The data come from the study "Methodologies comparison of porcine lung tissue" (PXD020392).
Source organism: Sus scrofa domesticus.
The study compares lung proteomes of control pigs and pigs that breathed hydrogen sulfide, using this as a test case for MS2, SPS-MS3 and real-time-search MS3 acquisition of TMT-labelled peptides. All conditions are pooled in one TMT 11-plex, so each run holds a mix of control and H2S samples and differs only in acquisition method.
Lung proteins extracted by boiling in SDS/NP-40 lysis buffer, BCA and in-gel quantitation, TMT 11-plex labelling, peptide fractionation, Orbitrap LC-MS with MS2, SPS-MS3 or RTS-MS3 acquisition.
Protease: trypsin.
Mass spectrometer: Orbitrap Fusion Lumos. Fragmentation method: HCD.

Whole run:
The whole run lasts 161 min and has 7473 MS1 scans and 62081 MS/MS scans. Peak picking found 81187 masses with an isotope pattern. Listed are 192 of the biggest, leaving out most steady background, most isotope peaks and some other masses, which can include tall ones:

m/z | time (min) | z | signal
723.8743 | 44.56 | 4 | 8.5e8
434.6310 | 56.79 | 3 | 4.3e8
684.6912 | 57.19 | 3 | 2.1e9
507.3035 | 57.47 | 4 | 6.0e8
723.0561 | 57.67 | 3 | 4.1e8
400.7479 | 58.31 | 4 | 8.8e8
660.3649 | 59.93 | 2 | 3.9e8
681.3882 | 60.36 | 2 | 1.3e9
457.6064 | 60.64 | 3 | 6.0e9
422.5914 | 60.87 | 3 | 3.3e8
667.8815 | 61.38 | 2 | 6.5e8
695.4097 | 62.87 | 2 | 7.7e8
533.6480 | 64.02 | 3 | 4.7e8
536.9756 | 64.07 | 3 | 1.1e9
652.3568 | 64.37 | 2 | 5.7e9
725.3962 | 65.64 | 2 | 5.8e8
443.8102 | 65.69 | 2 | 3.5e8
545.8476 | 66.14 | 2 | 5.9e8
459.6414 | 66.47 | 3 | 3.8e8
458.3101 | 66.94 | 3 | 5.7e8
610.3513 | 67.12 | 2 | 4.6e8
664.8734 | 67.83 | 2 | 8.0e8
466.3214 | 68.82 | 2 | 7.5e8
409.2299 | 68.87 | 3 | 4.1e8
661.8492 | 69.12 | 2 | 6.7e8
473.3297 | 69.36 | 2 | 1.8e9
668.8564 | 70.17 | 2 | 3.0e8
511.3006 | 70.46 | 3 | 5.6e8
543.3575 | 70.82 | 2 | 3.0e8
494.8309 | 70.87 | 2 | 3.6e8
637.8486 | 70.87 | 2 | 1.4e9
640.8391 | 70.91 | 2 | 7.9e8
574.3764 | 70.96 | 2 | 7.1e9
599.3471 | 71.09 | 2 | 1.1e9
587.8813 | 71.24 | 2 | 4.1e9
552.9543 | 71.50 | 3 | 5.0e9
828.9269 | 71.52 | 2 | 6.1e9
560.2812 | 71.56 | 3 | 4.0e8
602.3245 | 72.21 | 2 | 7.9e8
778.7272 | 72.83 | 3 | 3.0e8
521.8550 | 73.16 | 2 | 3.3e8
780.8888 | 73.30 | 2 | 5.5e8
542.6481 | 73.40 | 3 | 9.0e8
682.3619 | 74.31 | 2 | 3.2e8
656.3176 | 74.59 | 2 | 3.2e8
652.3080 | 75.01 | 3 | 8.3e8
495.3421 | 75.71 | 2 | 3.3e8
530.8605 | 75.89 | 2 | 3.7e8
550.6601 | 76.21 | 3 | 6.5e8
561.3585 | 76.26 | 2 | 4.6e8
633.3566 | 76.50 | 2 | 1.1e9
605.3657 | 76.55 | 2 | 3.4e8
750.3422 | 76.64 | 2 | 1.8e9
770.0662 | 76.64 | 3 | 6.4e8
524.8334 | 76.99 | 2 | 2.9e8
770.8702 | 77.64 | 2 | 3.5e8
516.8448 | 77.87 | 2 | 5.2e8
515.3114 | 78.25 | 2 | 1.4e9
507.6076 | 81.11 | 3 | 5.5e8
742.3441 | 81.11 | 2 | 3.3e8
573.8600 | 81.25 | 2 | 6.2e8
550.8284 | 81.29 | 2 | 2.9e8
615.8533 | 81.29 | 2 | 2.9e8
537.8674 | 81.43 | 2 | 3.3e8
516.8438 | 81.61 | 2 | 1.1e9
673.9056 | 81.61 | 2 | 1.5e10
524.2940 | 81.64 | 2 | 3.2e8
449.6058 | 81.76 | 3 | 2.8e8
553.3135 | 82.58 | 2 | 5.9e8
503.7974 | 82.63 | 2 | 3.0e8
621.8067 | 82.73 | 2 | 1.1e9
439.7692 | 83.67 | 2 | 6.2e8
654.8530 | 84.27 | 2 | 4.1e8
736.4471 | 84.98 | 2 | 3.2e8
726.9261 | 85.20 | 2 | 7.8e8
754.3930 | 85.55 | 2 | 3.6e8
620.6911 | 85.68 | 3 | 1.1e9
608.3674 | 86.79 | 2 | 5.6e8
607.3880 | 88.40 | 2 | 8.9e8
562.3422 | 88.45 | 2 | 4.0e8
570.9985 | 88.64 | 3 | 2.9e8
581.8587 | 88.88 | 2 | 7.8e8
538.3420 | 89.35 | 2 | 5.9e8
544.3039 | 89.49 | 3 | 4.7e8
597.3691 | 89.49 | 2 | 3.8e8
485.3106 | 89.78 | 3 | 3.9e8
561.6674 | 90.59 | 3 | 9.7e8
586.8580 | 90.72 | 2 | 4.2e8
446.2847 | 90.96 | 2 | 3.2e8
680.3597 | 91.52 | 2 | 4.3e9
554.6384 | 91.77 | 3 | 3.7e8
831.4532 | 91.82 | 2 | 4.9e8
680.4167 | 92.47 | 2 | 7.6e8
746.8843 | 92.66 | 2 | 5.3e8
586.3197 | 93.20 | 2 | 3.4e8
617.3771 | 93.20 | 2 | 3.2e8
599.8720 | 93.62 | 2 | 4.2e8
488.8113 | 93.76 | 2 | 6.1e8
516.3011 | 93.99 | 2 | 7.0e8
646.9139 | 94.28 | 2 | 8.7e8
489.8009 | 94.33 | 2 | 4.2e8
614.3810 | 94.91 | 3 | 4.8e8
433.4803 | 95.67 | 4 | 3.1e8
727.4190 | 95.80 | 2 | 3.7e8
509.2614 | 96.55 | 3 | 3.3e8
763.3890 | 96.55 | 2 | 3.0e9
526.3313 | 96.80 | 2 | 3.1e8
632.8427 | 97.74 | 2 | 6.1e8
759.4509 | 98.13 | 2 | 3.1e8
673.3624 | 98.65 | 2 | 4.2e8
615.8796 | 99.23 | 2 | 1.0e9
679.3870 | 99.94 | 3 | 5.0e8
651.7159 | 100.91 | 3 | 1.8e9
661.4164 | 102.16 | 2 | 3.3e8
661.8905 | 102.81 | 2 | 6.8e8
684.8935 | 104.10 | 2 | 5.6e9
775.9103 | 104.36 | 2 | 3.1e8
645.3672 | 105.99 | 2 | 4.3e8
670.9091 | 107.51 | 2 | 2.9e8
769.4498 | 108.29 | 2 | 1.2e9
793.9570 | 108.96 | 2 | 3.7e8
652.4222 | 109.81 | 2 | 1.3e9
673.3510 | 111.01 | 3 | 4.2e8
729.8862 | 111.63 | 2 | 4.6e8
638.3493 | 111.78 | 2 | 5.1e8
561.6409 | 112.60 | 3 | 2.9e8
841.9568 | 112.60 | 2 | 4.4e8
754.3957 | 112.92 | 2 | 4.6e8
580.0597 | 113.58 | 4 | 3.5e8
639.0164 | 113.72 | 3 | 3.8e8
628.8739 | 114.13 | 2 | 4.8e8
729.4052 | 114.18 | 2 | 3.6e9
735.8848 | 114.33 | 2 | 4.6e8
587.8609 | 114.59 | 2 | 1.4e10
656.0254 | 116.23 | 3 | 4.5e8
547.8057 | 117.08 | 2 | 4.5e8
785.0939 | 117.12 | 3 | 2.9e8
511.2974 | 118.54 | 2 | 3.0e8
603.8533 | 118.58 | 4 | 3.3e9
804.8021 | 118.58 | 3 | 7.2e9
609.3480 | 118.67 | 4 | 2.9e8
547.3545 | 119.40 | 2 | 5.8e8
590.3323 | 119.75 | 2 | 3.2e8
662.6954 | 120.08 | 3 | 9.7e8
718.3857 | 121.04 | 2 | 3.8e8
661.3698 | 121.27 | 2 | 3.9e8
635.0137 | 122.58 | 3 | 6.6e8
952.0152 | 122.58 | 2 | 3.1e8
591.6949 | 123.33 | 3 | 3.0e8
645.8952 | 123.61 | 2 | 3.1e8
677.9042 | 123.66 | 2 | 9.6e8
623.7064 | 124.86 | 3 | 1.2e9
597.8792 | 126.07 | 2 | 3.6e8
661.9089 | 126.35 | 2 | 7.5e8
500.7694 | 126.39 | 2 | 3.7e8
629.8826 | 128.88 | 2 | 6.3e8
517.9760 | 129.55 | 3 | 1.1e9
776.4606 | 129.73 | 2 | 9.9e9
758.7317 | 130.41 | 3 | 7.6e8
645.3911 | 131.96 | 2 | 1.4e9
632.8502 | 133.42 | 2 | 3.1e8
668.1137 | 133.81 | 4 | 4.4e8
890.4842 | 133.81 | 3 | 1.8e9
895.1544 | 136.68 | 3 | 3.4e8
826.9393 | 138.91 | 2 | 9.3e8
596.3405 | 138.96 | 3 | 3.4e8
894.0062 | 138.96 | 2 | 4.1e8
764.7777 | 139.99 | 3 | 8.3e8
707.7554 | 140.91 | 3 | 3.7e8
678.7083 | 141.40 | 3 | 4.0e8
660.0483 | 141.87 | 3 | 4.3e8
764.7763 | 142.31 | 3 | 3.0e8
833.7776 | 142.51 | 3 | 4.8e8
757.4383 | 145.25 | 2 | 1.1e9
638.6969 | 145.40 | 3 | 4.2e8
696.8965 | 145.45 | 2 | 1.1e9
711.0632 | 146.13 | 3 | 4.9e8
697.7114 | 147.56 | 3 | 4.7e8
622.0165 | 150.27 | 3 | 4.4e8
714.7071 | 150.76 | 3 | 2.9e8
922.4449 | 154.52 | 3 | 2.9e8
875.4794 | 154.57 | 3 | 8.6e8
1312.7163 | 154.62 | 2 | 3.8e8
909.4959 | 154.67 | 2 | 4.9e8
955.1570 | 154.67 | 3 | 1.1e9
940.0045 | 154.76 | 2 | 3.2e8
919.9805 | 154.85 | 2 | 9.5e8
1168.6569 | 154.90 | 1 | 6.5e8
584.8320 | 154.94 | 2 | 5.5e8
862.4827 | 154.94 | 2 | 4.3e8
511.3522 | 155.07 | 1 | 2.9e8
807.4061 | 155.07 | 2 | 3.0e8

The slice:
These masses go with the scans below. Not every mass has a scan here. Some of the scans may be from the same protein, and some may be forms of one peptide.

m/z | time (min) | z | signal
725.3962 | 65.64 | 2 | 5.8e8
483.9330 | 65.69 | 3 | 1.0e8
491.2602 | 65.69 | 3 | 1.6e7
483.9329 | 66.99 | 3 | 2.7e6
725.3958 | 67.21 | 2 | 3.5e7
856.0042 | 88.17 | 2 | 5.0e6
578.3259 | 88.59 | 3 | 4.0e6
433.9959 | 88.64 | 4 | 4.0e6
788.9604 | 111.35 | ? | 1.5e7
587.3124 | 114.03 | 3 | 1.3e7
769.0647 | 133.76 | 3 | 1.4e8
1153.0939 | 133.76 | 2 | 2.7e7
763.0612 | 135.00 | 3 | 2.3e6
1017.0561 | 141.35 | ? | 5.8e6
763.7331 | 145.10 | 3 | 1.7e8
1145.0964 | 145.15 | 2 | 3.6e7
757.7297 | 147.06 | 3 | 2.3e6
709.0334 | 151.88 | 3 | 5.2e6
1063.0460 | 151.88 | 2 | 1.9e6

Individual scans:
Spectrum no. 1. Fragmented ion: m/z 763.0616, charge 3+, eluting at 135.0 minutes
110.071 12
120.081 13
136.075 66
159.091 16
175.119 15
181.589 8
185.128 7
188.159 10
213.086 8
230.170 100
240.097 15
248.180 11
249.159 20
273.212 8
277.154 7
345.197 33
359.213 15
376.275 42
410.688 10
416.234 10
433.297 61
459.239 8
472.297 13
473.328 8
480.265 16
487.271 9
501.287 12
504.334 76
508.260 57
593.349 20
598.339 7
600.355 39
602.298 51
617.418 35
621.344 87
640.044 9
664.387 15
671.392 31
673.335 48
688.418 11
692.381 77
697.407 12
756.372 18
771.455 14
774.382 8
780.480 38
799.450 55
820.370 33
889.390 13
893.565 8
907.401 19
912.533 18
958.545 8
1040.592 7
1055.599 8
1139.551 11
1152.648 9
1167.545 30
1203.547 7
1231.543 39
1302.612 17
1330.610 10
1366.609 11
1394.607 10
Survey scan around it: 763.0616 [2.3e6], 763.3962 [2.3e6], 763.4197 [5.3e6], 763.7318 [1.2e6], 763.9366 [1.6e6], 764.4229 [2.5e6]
Candidate peptides: unassigned

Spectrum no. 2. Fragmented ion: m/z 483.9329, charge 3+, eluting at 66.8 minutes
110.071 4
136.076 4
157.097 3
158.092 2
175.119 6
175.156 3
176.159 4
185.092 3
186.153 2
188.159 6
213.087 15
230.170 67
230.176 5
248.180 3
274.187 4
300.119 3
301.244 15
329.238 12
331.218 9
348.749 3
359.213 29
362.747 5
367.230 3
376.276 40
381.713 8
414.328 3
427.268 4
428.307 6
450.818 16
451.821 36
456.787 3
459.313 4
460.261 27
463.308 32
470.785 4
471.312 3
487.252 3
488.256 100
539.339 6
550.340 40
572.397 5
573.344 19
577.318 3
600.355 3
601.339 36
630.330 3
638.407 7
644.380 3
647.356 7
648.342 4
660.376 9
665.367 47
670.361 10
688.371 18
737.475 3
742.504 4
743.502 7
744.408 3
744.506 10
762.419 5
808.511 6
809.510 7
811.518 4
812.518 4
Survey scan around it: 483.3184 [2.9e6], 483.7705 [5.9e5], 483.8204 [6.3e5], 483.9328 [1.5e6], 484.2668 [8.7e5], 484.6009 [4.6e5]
Candidate peptides: {"[TMT6plex]-EEISPDSSK[TMT6plex]": 0.99}
Source protein: Serotransferrin (TF, P09571)
Peak annotations: int SP-CO at 157.097 | int SP at 185.092 | int PD at 213.087 | tag ion at 230.170 | int SPD at 300.119 | a1 at 331.218 | b1 at 359.213 | y1 at 376.276 | y5^2 at 381.713 | a2 at 460.261 | y2 at 463.308 | b2 at 488.256 | y3 at 550.340 | a3 at 573.344 | b3 at 601.339 | y4-H2O at 647.356 | y4-NH3 at 648.342 | a4 at 660.376 | y4 at 665.367 | b4-H2O at 670.361 | b4 at 688.371 | y5-H2O at 744.408 | y5 at 762.419

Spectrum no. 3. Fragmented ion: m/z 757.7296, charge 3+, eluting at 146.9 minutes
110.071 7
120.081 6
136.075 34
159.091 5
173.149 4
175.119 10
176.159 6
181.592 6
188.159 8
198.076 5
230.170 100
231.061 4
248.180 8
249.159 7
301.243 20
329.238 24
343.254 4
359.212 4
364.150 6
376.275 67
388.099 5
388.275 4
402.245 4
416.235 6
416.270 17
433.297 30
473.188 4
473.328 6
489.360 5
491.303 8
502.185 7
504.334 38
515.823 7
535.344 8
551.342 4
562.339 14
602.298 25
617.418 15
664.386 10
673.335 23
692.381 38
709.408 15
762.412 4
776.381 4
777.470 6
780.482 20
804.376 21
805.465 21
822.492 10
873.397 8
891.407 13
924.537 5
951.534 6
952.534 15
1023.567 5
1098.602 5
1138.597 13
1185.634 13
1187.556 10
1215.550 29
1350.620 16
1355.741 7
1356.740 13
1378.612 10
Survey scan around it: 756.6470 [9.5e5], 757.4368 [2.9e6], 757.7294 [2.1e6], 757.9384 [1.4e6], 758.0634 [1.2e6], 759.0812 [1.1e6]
Candidate peptides: {"[TMT6plex]-GEADAMSLD[Dehydrated]GGYIYIAGK[TMT6plex]": 0.65, "[TMT6plex]-GEADAMSLD[Dehydrated]GGYLYIAGK[TMT6plex]": 0.20}
These differ only by I and L, which have the same mass.
Source protein: Serotransferrin (TF, P09571)
Peak annotations, assuming the first: immonium Y at 136.075 | tag ion at 230.170 | y1 at 376.275 | b2 at 416.235 | y2-NH3 at 416.270 | y2 at 433.297 | y3 at 504.334 | b4 at 602.298 | y4 at 617.418 | b5 at 673.335 | a6 at 776.381 | y5 at 780.482 | b6 at 804.376 | b7-H2O at 873.397 | b7 at 891.407 | a11 at 1187.556 | b11 at 1215.550 | a12 at 1350.620 | b12 at 1378.612

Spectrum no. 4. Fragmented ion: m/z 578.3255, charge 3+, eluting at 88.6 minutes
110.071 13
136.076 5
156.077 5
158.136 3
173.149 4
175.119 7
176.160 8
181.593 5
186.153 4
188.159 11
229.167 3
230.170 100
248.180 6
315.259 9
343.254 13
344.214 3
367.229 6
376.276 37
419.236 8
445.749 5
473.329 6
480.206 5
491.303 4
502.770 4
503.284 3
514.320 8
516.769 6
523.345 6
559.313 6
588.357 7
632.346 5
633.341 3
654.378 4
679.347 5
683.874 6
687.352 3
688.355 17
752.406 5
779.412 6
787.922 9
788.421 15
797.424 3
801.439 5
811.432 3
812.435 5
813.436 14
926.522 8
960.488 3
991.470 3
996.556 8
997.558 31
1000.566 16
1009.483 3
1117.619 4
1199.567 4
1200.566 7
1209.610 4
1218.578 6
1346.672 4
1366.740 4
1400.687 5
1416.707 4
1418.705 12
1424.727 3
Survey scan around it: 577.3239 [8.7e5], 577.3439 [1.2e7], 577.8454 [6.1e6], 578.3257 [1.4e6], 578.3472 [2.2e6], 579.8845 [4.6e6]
Candidate peptides: {"[TMT6plex]-HSTVLENLPDK[TMT6plex] plus a sodium ion in place of a proton (+21.982 Da), site not determined": 0.90}
Source protein: Serotransferrin (TF, P09571)
Peak annotations: immonium H at 110.071 | tag ion at 230.170 | b1 at 367.229 | y1 at 376.276 | y2 at 491.303 | b7^2 at 516.769 | y3 at 588.357 | b4 at 654.378 | b10^2 at 679.347 | y10^2 at 683.874 | y10 at 1366.740

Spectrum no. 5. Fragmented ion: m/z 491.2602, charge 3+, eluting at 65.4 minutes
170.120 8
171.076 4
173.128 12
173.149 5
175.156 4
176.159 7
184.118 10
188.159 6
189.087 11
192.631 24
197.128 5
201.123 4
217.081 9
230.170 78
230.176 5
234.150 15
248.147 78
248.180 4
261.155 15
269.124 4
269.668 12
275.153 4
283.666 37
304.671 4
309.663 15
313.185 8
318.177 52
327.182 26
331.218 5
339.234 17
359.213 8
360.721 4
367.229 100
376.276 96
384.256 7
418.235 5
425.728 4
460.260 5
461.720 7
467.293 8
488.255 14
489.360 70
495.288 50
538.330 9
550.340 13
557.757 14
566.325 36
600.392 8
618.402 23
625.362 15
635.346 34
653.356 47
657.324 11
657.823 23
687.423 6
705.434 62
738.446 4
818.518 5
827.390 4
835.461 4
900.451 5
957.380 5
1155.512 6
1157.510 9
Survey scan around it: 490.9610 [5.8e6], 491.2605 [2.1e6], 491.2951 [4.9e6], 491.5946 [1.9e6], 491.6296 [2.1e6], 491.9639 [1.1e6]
Candidate peptides: unidentified

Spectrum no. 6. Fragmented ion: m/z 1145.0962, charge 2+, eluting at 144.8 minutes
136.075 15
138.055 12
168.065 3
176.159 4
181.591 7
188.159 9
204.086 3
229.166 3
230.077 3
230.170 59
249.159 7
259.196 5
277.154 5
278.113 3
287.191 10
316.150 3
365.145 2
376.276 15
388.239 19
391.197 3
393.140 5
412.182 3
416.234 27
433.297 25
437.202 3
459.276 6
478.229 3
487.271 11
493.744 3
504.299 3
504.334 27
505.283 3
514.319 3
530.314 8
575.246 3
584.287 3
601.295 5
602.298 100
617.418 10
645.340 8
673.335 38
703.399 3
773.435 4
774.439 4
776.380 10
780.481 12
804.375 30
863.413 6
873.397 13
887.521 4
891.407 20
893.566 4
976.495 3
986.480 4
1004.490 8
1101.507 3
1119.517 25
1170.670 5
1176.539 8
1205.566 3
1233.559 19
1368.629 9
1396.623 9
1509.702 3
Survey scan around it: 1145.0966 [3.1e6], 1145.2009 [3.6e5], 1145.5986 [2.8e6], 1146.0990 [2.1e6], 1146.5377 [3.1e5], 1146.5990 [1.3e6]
Candidate peptides: {"[TMT6plex]-GEADAMSLDGGYIYIAGK[TMT6plex]": 0.60, "[TMT6plex]-GEADAMSLDGGYLYIAGK[TMT6plex]": 0.40}
These differ only by I and L, which have the same mass.
Source protein: Serotransferrin (TF, P09571)
Peak annotations, assuming the first: immonium Y at 136.075 | int DGG at 230.077 | tag ion at 230.170 | int YI-CO at 249.159 | a1 at 259.196 | int YI at 277.154 | int GGY at 278.113 | b1 at 287.191 | int SLD at 316.150 | y1 at 376.276 | a2 at 388.239 | int GGYI at 391.197 | int DGGY at 393.140 | b2 at 416.234 | y2 at 433.297 | a3 at 459.276 | b3 at 487.271 | y3 at 504.334 | b4-H2O at 584.287 | b4 at 602.298 | y4 at 617.418 | a5 at 645.340 | b5 at 673.335 | a6 at 776.380 | y5 at 780.481 | b6 at 804.375 | a7 at 863.413 | b7-H2O at 873.397 | b7 at 891.407 | y6 at 893.566 | a8 at 976.495 | b8-H2O at 986.480 | b8 at 1004.490 | b9-H2O at 1101.507 | b9 at 1119.517 | y9 at 1170.670 | b10 at 1176.539 | a11 at 1205.566 | b11 at 1233.559 | a12 at 1368.629 | b12 at 1396.623 | b13 at 1509.702

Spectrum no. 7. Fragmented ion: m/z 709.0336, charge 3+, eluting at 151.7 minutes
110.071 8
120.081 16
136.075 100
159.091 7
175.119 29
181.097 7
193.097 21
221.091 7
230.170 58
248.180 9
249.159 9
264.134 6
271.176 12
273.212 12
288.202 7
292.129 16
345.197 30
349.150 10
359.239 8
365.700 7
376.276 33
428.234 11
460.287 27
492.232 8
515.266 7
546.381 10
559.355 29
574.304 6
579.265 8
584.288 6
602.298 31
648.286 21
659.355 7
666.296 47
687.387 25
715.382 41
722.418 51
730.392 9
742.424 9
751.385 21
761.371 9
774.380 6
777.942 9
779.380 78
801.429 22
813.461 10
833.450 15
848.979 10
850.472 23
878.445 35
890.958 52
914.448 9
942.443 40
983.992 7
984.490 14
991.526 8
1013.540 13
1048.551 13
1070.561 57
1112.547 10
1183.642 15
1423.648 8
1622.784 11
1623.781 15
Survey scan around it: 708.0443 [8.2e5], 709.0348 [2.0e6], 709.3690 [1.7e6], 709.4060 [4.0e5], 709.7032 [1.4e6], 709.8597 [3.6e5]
Candidate peptides: {"[TMT6plex]-M[Oxidation]DSSLYLGYQYVTALR": 0.98}
Source protein: Serotransferrin (TF, P09571)
Peak annotations: immonium Y at 136.075 | y1 at 175.119 | int GY-CO at 193.097 | int GY at 221.091 | tag ion at 230.170 | int YQ-CO at 264.134 | y2-NH3 at 271.176 | y2 at 288.202 | int YQ at 292.129 | int GYQ at 349.150 | y3 at 359.239 | b2-CH4SO at 428.234 | y4 at 460.287 | b2 at 492.232 | b3-CH4SO at 515.266 | y5 at 559.355 | b3 at 579.265 | b4-CH4SO at 602.298 | b4-H2O at 648.286 | b4 at 666.296 | b5-CH4SO at 715.382 | y6 at 722.418 | y12^2 at 730.392 | a5 at 751.385 | b5-H2O at 761.371 | b5 at 779.380 | y7-NH3 at 833.450 | y7 at 850.472 | b6-CH4SO at 878.445 | a6 at 914.448 | b6 at 942.443 | b7-CH4SO at 991.526 | y8 at 1013.540 | b8-CH4SO at 1048.551 | y9 at 1070.561 | b8 at 1112.547 | y10 at 1183.642

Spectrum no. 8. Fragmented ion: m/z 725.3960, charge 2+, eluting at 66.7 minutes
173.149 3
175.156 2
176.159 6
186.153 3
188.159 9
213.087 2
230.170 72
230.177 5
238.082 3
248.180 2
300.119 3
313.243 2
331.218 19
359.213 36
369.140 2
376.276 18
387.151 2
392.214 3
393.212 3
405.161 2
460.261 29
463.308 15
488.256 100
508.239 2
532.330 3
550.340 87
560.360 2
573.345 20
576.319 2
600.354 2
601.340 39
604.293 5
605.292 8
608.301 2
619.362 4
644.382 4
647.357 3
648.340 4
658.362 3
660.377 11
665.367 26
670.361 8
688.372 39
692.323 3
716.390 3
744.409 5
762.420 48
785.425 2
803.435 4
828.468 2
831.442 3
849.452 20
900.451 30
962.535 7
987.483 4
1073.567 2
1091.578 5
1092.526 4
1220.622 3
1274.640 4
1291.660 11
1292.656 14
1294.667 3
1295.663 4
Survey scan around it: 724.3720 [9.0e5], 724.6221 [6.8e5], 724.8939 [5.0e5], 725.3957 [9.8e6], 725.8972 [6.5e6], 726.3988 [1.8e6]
The same neutral mass as scan 2, in a different charge state and at about the same time. Shared peaks include that scan's b2, b3, b4, y1, y2, y3, y4 and y5.
Candidate peptides: {"[TMT6plex]-EEISPDSSK[TMT6plex]": 0.99}
Source protein: Serotransferrin (TF, P09571)
Peak annotations: int PD at 213.087 | tag ion at 230.170 | int SPD at 300.119 | a1 at 331.218 | b1 at 359.213 | y1 at 376.276 | int SPDS at 387.151 | a2 at 460.261 | y2 at 463.308 | b2 at 488.256 | y3-H2O at 532.330 | y3 at 550.340 | a3 at 573.345 | b3 at 601.340 | y4-H2O at 647.357 | y4-NH3 at 648.340 | a4 at 660.377 | y4 at 665.367 | b4-H2O at 670.361 | b4 at 688.372 | precursor-H2O^2 at 716.390 | y5-H2O at 744.409 | y5 at 762.420 | b5 at 785.425 | y6-H2O at 831.442 | y6 at 849.452 | b6 at 900.451 | y7 at 962.535 | b7 at 987.483 | y8-H2O at 1073.567 | y8 at 1091.578

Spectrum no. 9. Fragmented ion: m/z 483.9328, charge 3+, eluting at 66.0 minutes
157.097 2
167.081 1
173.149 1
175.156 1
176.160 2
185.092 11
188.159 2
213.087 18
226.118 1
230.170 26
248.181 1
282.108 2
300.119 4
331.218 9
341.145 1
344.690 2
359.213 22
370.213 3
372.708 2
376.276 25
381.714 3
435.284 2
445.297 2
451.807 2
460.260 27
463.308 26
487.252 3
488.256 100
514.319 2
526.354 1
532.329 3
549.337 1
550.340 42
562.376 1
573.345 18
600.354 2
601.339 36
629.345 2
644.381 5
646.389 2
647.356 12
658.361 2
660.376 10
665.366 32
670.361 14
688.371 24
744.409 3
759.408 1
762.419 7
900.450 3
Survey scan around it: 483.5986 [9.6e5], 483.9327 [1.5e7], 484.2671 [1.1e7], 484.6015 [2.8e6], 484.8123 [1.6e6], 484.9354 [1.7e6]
Same precursor as scan 2. Shared peaks include that scan's b3, b4, y1, y2, y3, y4, y5 and y5^2.
Candidate peptides: {"[TMT6plex]-EEISPDSSK[TMT6plex]": 0.99}
Source protein: Serotransferrin (TF, P09571)
Peak annotations: int SP-CO at 157.097 | int SP-H2O at 167.081 | int SP at 185.092 | int PD at 213.087 | tag ion at 230.170 | int SPD-H2O at 282.108 | int SPD at 300.119 | a1 at 331.218 | b1 at 359.213 | y5-H2O^2 at 372.708 | y1 at 376.276 | y5^2 at 381.714 | y2-H2O at 445.297 | a2 at 460.260 | y2 at 463.308 | b2 at 488.256 | y3-H2O at 532.329 | y3 at 550.340 | a3 at 573.345 | b3 at 601.339 | y4-H2O at 647.356 | a4 at 660.376 | y4 at 665.366 | b4-H2O at 670.361 | b4 at 688.371 | y5-H2O at 744.409 | y5 at 762.419 | b6 at 900.450

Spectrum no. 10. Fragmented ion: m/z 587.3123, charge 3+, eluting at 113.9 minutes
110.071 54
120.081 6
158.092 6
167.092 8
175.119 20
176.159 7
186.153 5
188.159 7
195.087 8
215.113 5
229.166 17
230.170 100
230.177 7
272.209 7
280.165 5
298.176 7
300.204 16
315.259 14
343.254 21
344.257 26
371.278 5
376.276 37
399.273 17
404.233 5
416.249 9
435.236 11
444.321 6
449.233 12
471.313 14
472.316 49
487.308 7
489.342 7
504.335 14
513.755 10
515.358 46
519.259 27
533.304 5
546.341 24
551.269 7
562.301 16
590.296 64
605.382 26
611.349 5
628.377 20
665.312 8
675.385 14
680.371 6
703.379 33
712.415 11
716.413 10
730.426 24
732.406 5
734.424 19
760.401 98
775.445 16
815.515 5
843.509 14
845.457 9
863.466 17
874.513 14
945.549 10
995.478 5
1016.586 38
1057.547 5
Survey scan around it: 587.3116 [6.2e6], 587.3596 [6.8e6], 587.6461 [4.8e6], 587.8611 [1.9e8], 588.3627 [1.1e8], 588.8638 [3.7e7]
Candidate peptides: {"[TMT6plex]-WCAIGHEETQK[TMT6plex]": 0.99}
Source protein: Serotransferrin (TF, P09571)
Peak annotations: immonium H at 110.071 | int GH-CO at 167.092 | int GH at 195.087 | tag ion at 230.170 | y1 at 376.276 | b1 at 416.249 | b6^2 at 449.233 | y2-NH3 at 487.308 | y2 at 504.335 | b7^2 at 513.755 | b2 at 519.259 | a3 at 562.301 | b3 at 590.296 | y3 at 605.382 | a4 at 675.385 | b4 at 703.379 | y4-H2O at 716.413 | a5 at 732.406 | y4 at 734.424 | b5 at 760.401 | y5-H2O at 845.457 | y5 at 863.466 | y7 at 1057.547

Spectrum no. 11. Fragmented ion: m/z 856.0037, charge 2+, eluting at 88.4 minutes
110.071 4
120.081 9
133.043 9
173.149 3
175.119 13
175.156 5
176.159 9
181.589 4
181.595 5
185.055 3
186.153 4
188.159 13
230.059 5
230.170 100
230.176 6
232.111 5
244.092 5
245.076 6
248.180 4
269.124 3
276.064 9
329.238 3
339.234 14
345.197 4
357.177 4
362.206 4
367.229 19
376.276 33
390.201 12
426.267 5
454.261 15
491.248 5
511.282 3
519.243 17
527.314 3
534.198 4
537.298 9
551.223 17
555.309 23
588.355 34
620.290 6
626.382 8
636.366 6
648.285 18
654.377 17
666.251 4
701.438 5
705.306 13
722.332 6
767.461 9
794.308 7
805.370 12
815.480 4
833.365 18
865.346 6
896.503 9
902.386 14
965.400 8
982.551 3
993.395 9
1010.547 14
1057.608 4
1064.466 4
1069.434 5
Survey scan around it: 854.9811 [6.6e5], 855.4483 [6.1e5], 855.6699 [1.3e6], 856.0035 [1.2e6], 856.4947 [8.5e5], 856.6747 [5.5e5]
Against scan 4, this peptide measures about 21.96 Da lighter. Recurring here: scan 4's b1, b4, y1 and y3.
Candidate peptides: {"[TMT6plex]-HSTVLENLPDK[TMT6plex]": 0.90}
Source protein: Serotransferrin (TF, P09571)
Peak annotations: immonium H at 110.071 | tag ion at 230.170 | a1 at 339.234 | int LEN at 357.177 | b1 at 367.229 | y1 at 376.276 | a2 at 426.267 | b2 at 454.261 | a3 at 527.314 | b3-H2O at 537.298 | b3 at 555.309 | y3 at 588.355 | a4 at 626.382 | b4-H2O at 636.366 | b4 at 654.377 | y4 at 701.438 | b5 at 767.461 | y5 at 815.480 | b6 at 896.503 | a7 at 982.551 | b7 at 1010.547 | y7 at 1057.608

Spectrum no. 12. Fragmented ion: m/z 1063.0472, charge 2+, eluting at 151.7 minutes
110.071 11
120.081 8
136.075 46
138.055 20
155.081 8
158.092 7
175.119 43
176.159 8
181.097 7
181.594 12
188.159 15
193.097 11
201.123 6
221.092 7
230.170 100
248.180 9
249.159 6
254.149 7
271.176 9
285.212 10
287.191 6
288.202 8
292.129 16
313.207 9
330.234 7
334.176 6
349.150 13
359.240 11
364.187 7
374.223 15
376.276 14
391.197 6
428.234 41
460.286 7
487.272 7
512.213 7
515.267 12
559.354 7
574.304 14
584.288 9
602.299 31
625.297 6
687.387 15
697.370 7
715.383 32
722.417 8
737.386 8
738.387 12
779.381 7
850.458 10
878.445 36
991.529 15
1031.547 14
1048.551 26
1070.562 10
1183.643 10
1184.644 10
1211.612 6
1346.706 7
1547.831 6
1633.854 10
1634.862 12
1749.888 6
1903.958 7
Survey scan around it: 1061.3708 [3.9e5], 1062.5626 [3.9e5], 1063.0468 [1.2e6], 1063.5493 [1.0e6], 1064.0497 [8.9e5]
Same neutral mass as scan 7, in a different charge state and at about the same time. Recurring here: that scan's y1, y2, y3, y4, y5, y6, y9 and y10.
Candidate peptides: {"[TMT6plex]-M[Oxidation]DSSLYLGYQYVTALR": 0.99}
Source protein: Serotransferrin (TF, P09571)
Peak annotations: immonium Y at 136.075 | y1-NH3 at 158.092 | y1 at 175.119 | tag ion at 230.170 | y2-NH3 at 271.176 | y2 at 288.202 | int YLG at 334.176 | int GYQ at 349.150 | y3 at 359.240 | int SLY at 364.187 | int QYV at 391.197 | b2-CH4SO at 428.234 | y4 at 460.286 | int GYQY at 512.213 | b3-CH4SO at 515.267 | y5 at 559.354 | b4-CH4SO at 602.299 | b5-CH4SO at 715.383 | y6 at 722.417 | b5 at 779.381 | b6-CH4SO at 878.445 | b7-CH4SO at 991.529 | b8-CH4SO at 1048.551 | y9 at 1070.562 | y10 at 1183.643 | y10 13C at 1184.644 | b9-CH4SO at 1211.612 | y11 at 1346.706 | y14 at 1633.854 | y14 13C at 1634.862

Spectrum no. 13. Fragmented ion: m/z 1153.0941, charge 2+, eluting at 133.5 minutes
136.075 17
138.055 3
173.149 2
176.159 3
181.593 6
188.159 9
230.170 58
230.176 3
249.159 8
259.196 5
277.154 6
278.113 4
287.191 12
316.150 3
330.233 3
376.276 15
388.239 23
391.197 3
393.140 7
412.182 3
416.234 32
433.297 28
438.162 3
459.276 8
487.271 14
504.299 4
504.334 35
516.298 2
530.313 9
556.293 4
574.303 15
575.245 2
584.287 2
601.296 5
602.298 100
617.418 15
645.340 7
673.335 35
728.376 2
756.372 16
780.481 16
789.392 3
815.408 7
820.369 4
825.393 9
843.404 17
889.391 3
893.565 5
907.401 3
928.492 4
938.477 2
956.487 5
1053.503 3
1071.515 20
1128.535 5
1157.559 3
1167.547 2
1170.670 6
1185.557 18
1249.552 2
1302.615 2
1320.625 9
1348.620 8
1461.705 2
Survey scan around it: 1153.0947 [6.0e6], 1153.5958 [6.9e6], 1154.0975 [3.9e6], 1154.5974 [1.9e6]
Candidate peptides: {"[TMT6plex]-GEADAM[Oxidation]SLDGGYIYIAGK[TMT6plex]": 0.60, "[TMT6plex]-GEADAM[Oxidation]SLDGGYLYIAGK[TMT6plex]": 0.40}
These differ only by I and L, which have the same mass.
Source protein: Serotransferrin (TF, P09571)
Peak annotations, assuming the first: immonium Y at 136.075 | tag ion at 230.170 | int YI-CO at 249.159 | a1 at 259.196 | int YI at 277.154 | int GGY at 278.113 | b1 at 287.191 | int SLD at 316.150 | y1 at 376.276 | a2 at 388.239 | int GGYI at 391.197 | int DGGY at 393.140 | b2 at 416.234 | y2 at 433.297 | a3 at 459.276 | b3 at 487.271 | y3 at 504.334 | a4 at 574.303 | b4-H2O at 584.287 | b4 at 602.298 | y4 at 617.418 | a5 at 645.340 | b5 at 673.335 | b6-CH4SO at 756.372 | y5 at 780.481 | b6 at 820.369 | b7-CH4SO at 843.404 | b7-H2O at 889.391 | y6 at 893.565 | b7 at 907.401 | b8-CH4SO at 956.487 | b9-CH4SO at 1071.515 | b10-CH4SO at 1128.535 | y9 at 1170.670 | b11-CH4SO at 1185.557 | b11 at 1249.552 | b12-CH4SO at 1348.620 | b13-CH4SO at 1461.705

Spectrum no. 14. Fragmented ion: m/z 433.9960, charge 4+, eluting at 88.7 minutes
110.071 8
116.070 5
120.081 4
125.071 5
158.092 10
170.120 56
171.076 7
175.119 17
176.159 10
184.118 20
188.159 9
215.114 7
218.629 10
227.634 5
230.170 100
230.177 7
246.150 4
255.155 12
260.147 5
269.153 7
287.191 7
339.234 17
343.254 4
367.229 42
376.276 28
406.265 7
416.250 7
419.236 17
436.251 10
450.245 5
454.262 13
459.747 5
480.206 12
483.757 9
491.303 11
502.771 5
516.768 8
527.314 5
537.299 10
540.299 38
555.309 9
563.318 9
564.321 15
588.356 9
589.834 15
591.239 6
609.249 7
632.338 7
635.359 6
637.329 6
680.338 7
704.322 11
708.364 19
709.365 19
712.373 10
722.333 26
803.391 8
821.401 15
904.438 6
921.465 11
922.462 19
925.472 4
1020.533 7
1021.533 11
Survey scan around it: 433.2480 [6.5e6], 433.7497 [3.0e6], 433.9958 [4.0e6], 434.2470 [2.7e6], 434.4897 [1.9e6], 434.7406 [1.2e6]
The same neutral mass as scan 4, in a different charge state and at about the same time. Recurring here: scan 4's b1, b7^2, y1, y2 and y3.
Candidate peptides: {"[TMT6plex]-HSTVLENLPDK[TMT6plex] plus a sodium ion in place of a proton (+21.982 Da), site not determined": 0.90}
Source protein: Serotransferrin (TF, P09571)
Peak annotations: immonium H at 110.071 | b1^2 at 184.118 | b2-H2O^2 at 218.629 | b2^2 at 227.634 | tag ion at 230.170 | b3-H2O^2 at 269.153 | a1 at 339.234 | b1 at 367.229 | y1 at 376.276 | b2-H2O at 436.251 | b2 at 454.262 | b6^2 at 459.747 | y6^2 at 483.757 | y2 at 491.303 | b7^2 at 516.768 | a3 at 527.314 | b3-H2O at 537.299 | y7^2 at 540.299 | b3 at 555.309 | y3 at 588.356 | y8^2 at 589.834

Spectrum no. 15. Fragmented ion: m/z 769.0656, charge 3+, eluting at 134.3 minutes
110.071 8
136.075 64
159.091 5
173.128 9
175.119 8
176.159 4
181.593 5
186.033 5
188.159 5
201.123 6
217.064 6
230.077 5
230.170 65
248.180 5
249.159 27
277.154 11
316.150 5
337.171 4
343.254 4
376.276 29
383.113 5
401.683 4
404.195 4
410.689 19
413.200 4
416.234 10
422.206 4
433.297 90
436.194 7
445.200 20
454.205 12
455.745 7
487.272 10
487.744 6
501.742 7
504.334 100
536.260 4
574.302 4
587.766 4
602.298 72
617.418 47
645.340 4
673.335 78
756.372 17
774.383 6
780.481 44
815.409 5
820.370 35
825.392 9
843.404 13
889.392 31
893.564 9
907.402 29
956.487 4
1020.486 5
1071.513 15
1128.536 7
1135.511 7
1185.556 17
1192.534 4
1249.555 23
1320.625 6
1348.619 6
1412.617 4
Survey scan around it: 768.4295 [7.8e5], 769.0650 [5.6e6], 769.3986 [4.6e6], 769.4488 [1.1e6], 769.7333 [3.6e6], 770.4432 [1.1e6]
Candidate peptides: {"[TMT6plex]-GEADAM[Oxidation]SLDGGYIYIAGK[TMT6plex]": 0.60, "[TMT6plex]-GEADAM[Oxidation]SLDGGYLYIAGK[TMT6plex]": 0.40}
These differ only by I and L, which have the same mass.
Source protein: Serotransferrin (TF, P09571)
Peak annotations, assuming the first: immonium Y at 136.075 | int SL-CO at 173.128 | int SL at 201.123 | int DGG at 230.077 | tag ion at 230.170 | int YI-CO at 249.159 | int YI at 277.154 | int SLD at 316.150 | y1 at 376.276 | b2 at 416.234 | y2 at 433.297 | b3 at 487.272 | y3 at 504.334 | a4 at 574.302 | b4 at 602.298 | y4 at 617.418 | a5 at 645.340 | b5 at 673.335 | b6-CH4SO at 756.372 | y5 at 780.481 | b6 at 820.370 | b7-CH4SO at 843.404 | b7-H2O at 889.392 | y6 at 893.564 | b7 at 907.402 | b8-CH4SO at 956.487 | b8 at 1020.486 | b9-CH4SO at 1071.513 | b10-CH4SO at 1128.536 | b9 at 1135.511 | b11-CH4SO at 1185.556 | b10 at 1192.534 | b11 at 1249.555 | b12-CH4SO at 1348.619 | b12 at 1412.617

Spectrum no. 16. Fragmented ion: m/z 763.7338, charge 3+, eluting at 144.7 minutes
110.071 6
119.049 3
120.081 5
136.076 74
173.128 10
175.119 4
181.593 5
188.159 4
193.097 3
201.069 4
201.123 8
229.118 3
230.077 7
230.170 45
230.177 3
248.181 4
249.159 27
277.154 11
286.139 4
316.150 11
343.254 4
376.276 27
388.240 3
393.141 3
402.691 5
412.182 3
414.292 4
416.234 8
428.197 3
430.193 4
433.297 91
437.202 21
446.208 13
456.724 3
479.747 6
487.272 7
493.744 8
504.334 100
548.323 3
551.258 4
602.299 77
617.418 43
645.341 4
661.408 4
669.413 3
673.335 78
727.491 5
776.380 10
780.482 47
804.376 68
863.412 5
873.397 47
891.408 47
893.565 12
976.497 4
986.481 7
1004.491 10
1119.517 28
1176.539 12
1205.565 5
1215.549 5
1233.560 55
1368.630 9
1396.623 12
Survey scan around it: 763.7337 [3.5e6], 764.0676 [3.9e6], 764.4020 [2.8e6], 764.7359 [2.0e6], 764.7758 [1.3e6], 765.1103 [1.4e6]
Candidate peptides: {"[TMT6plex]-GEADAMSLDGGYIYIAGK[TMT6plex]": 0.60, "[TMT6plex]-GEADAMSLDGGYLYIAGK[TMT6plex]": 0.40}
These differ only by I and L, which have the same mass.
Source protein: Serotransferrin (TF, P09571)
Peak annotations, assuming the first: immonium Y at 136.076 | int SL-CO at 173.128 | int SL at 201.123 | int LD at 229.118 | int DGG at 230.077 | tag ion at 230.170 | int YI-CO at 249.159 | int YI at 277.154 | int LDG at 286.139 | int SLD at 316.150 | y1 at 376.276 | a2 at 388.240 | int DGGY at 393.141 | b2 at 416.234 | y2 at 433.297 | b3 at 487.272 | y3 at 504.334 | b4 at 602.299 | y4 at 617.418 | a5 at 645.341 | b5 at 673.335 | a6 at 776.380 | y5 at 780.482 | b6 at 804.376 | a7 at 863.412 | b7-H2O at 873.397 | b7 at 891.408 | y6 at 893.565 | a8 at 976.497 | b8-H2O at 986.481 | b8 at 1004.491 | b9 at 1119.517 | b10 at 1176.539 | a11 at 1205.565 | b11-H2O at 1215.549 | b11 at 1233.560 | a12 at 1368.630 | b12 at 1396.623

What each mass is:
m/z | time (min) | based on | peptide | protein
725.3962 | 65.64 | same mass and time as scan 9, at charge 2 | [TMT6plex]-EEISPDSSK[TMT6plex] | TF
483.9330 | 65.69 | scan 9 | [TMT6plex]-EEISPDSSK[TMT6plex] | TF
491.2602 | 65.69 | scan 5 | unknown | -
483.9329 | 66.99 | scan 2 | [TMT6plex]-EEISPDSSK[TMT6plex] | TF
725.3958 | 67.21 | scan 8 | [TMT6plex]-EEISPDSSK[TMT6plex] | TF
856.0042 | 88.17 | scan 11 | [TMT6plex]-HSTVLENLPDK[TMT6plex] | TF
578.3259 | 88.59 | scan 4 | [TMT6plex]-HSTVLENLPDK[TMT6plex] + a sodium ion in place of a proton (+21.982 Da) (site open) | TF
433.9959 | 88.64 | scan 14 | [TMT6plex]-HSTVLENLPDK[TMT6plex] with a sodium ion in place of a proton (+21.982 Da); the site is not settled | TF
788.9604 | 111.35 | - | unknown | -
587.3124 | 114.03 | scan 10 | [TMT6plex]-WCAIGHEETQK[TMT6plex] | TF
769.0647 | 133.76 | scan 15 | [TMT6plex]-GEADAM[Oxidation]SLDGGYIYIAGK[TMT6plex] (I or L uncertain) | TF
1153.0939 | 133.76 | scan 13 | [TMT6plex]-GEADAM[Oxidation]SLDGGYIYIAGK[TMT6plex] (I or L uncertain) | TF
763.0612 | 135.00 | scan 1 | unknown | -
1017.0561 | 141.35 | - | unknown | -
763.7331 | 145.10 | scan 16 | [TMT6plex]-GEADAMSLDGGYIYIAGK[TMT6plex] (I or L uncertain) | TF
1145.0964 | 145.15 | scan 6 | [TMT6plex]-GEADAMSLDGGYIYIAGK[TMT6plex] (I or L uncertain) | TF
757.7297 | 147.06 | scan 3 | [TMT6plex]-GEADAMSLD[Dehydrated]GGYIYIAGK[TMT6plex] (I or L uncertain) | TF
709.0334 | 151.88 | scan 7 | [TMT6plex]-M[Oxidation]DSSLYLGYQYVTALR | TF
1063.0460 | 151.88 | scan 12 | [TMT6plex]-M[Oxidation]DSSLYLGYQYVTALR | TF

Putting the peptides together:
- Scans 2, 3, 4, 6, 7, 8, 9, 10, 11, 12, 13, 14, 15 and 16: 5 peptides of Serotransferrin (TF, P09571). These scans cover residues 211-221, 313-328, 332-340, 348-358 and 388-405 of its 696 residues.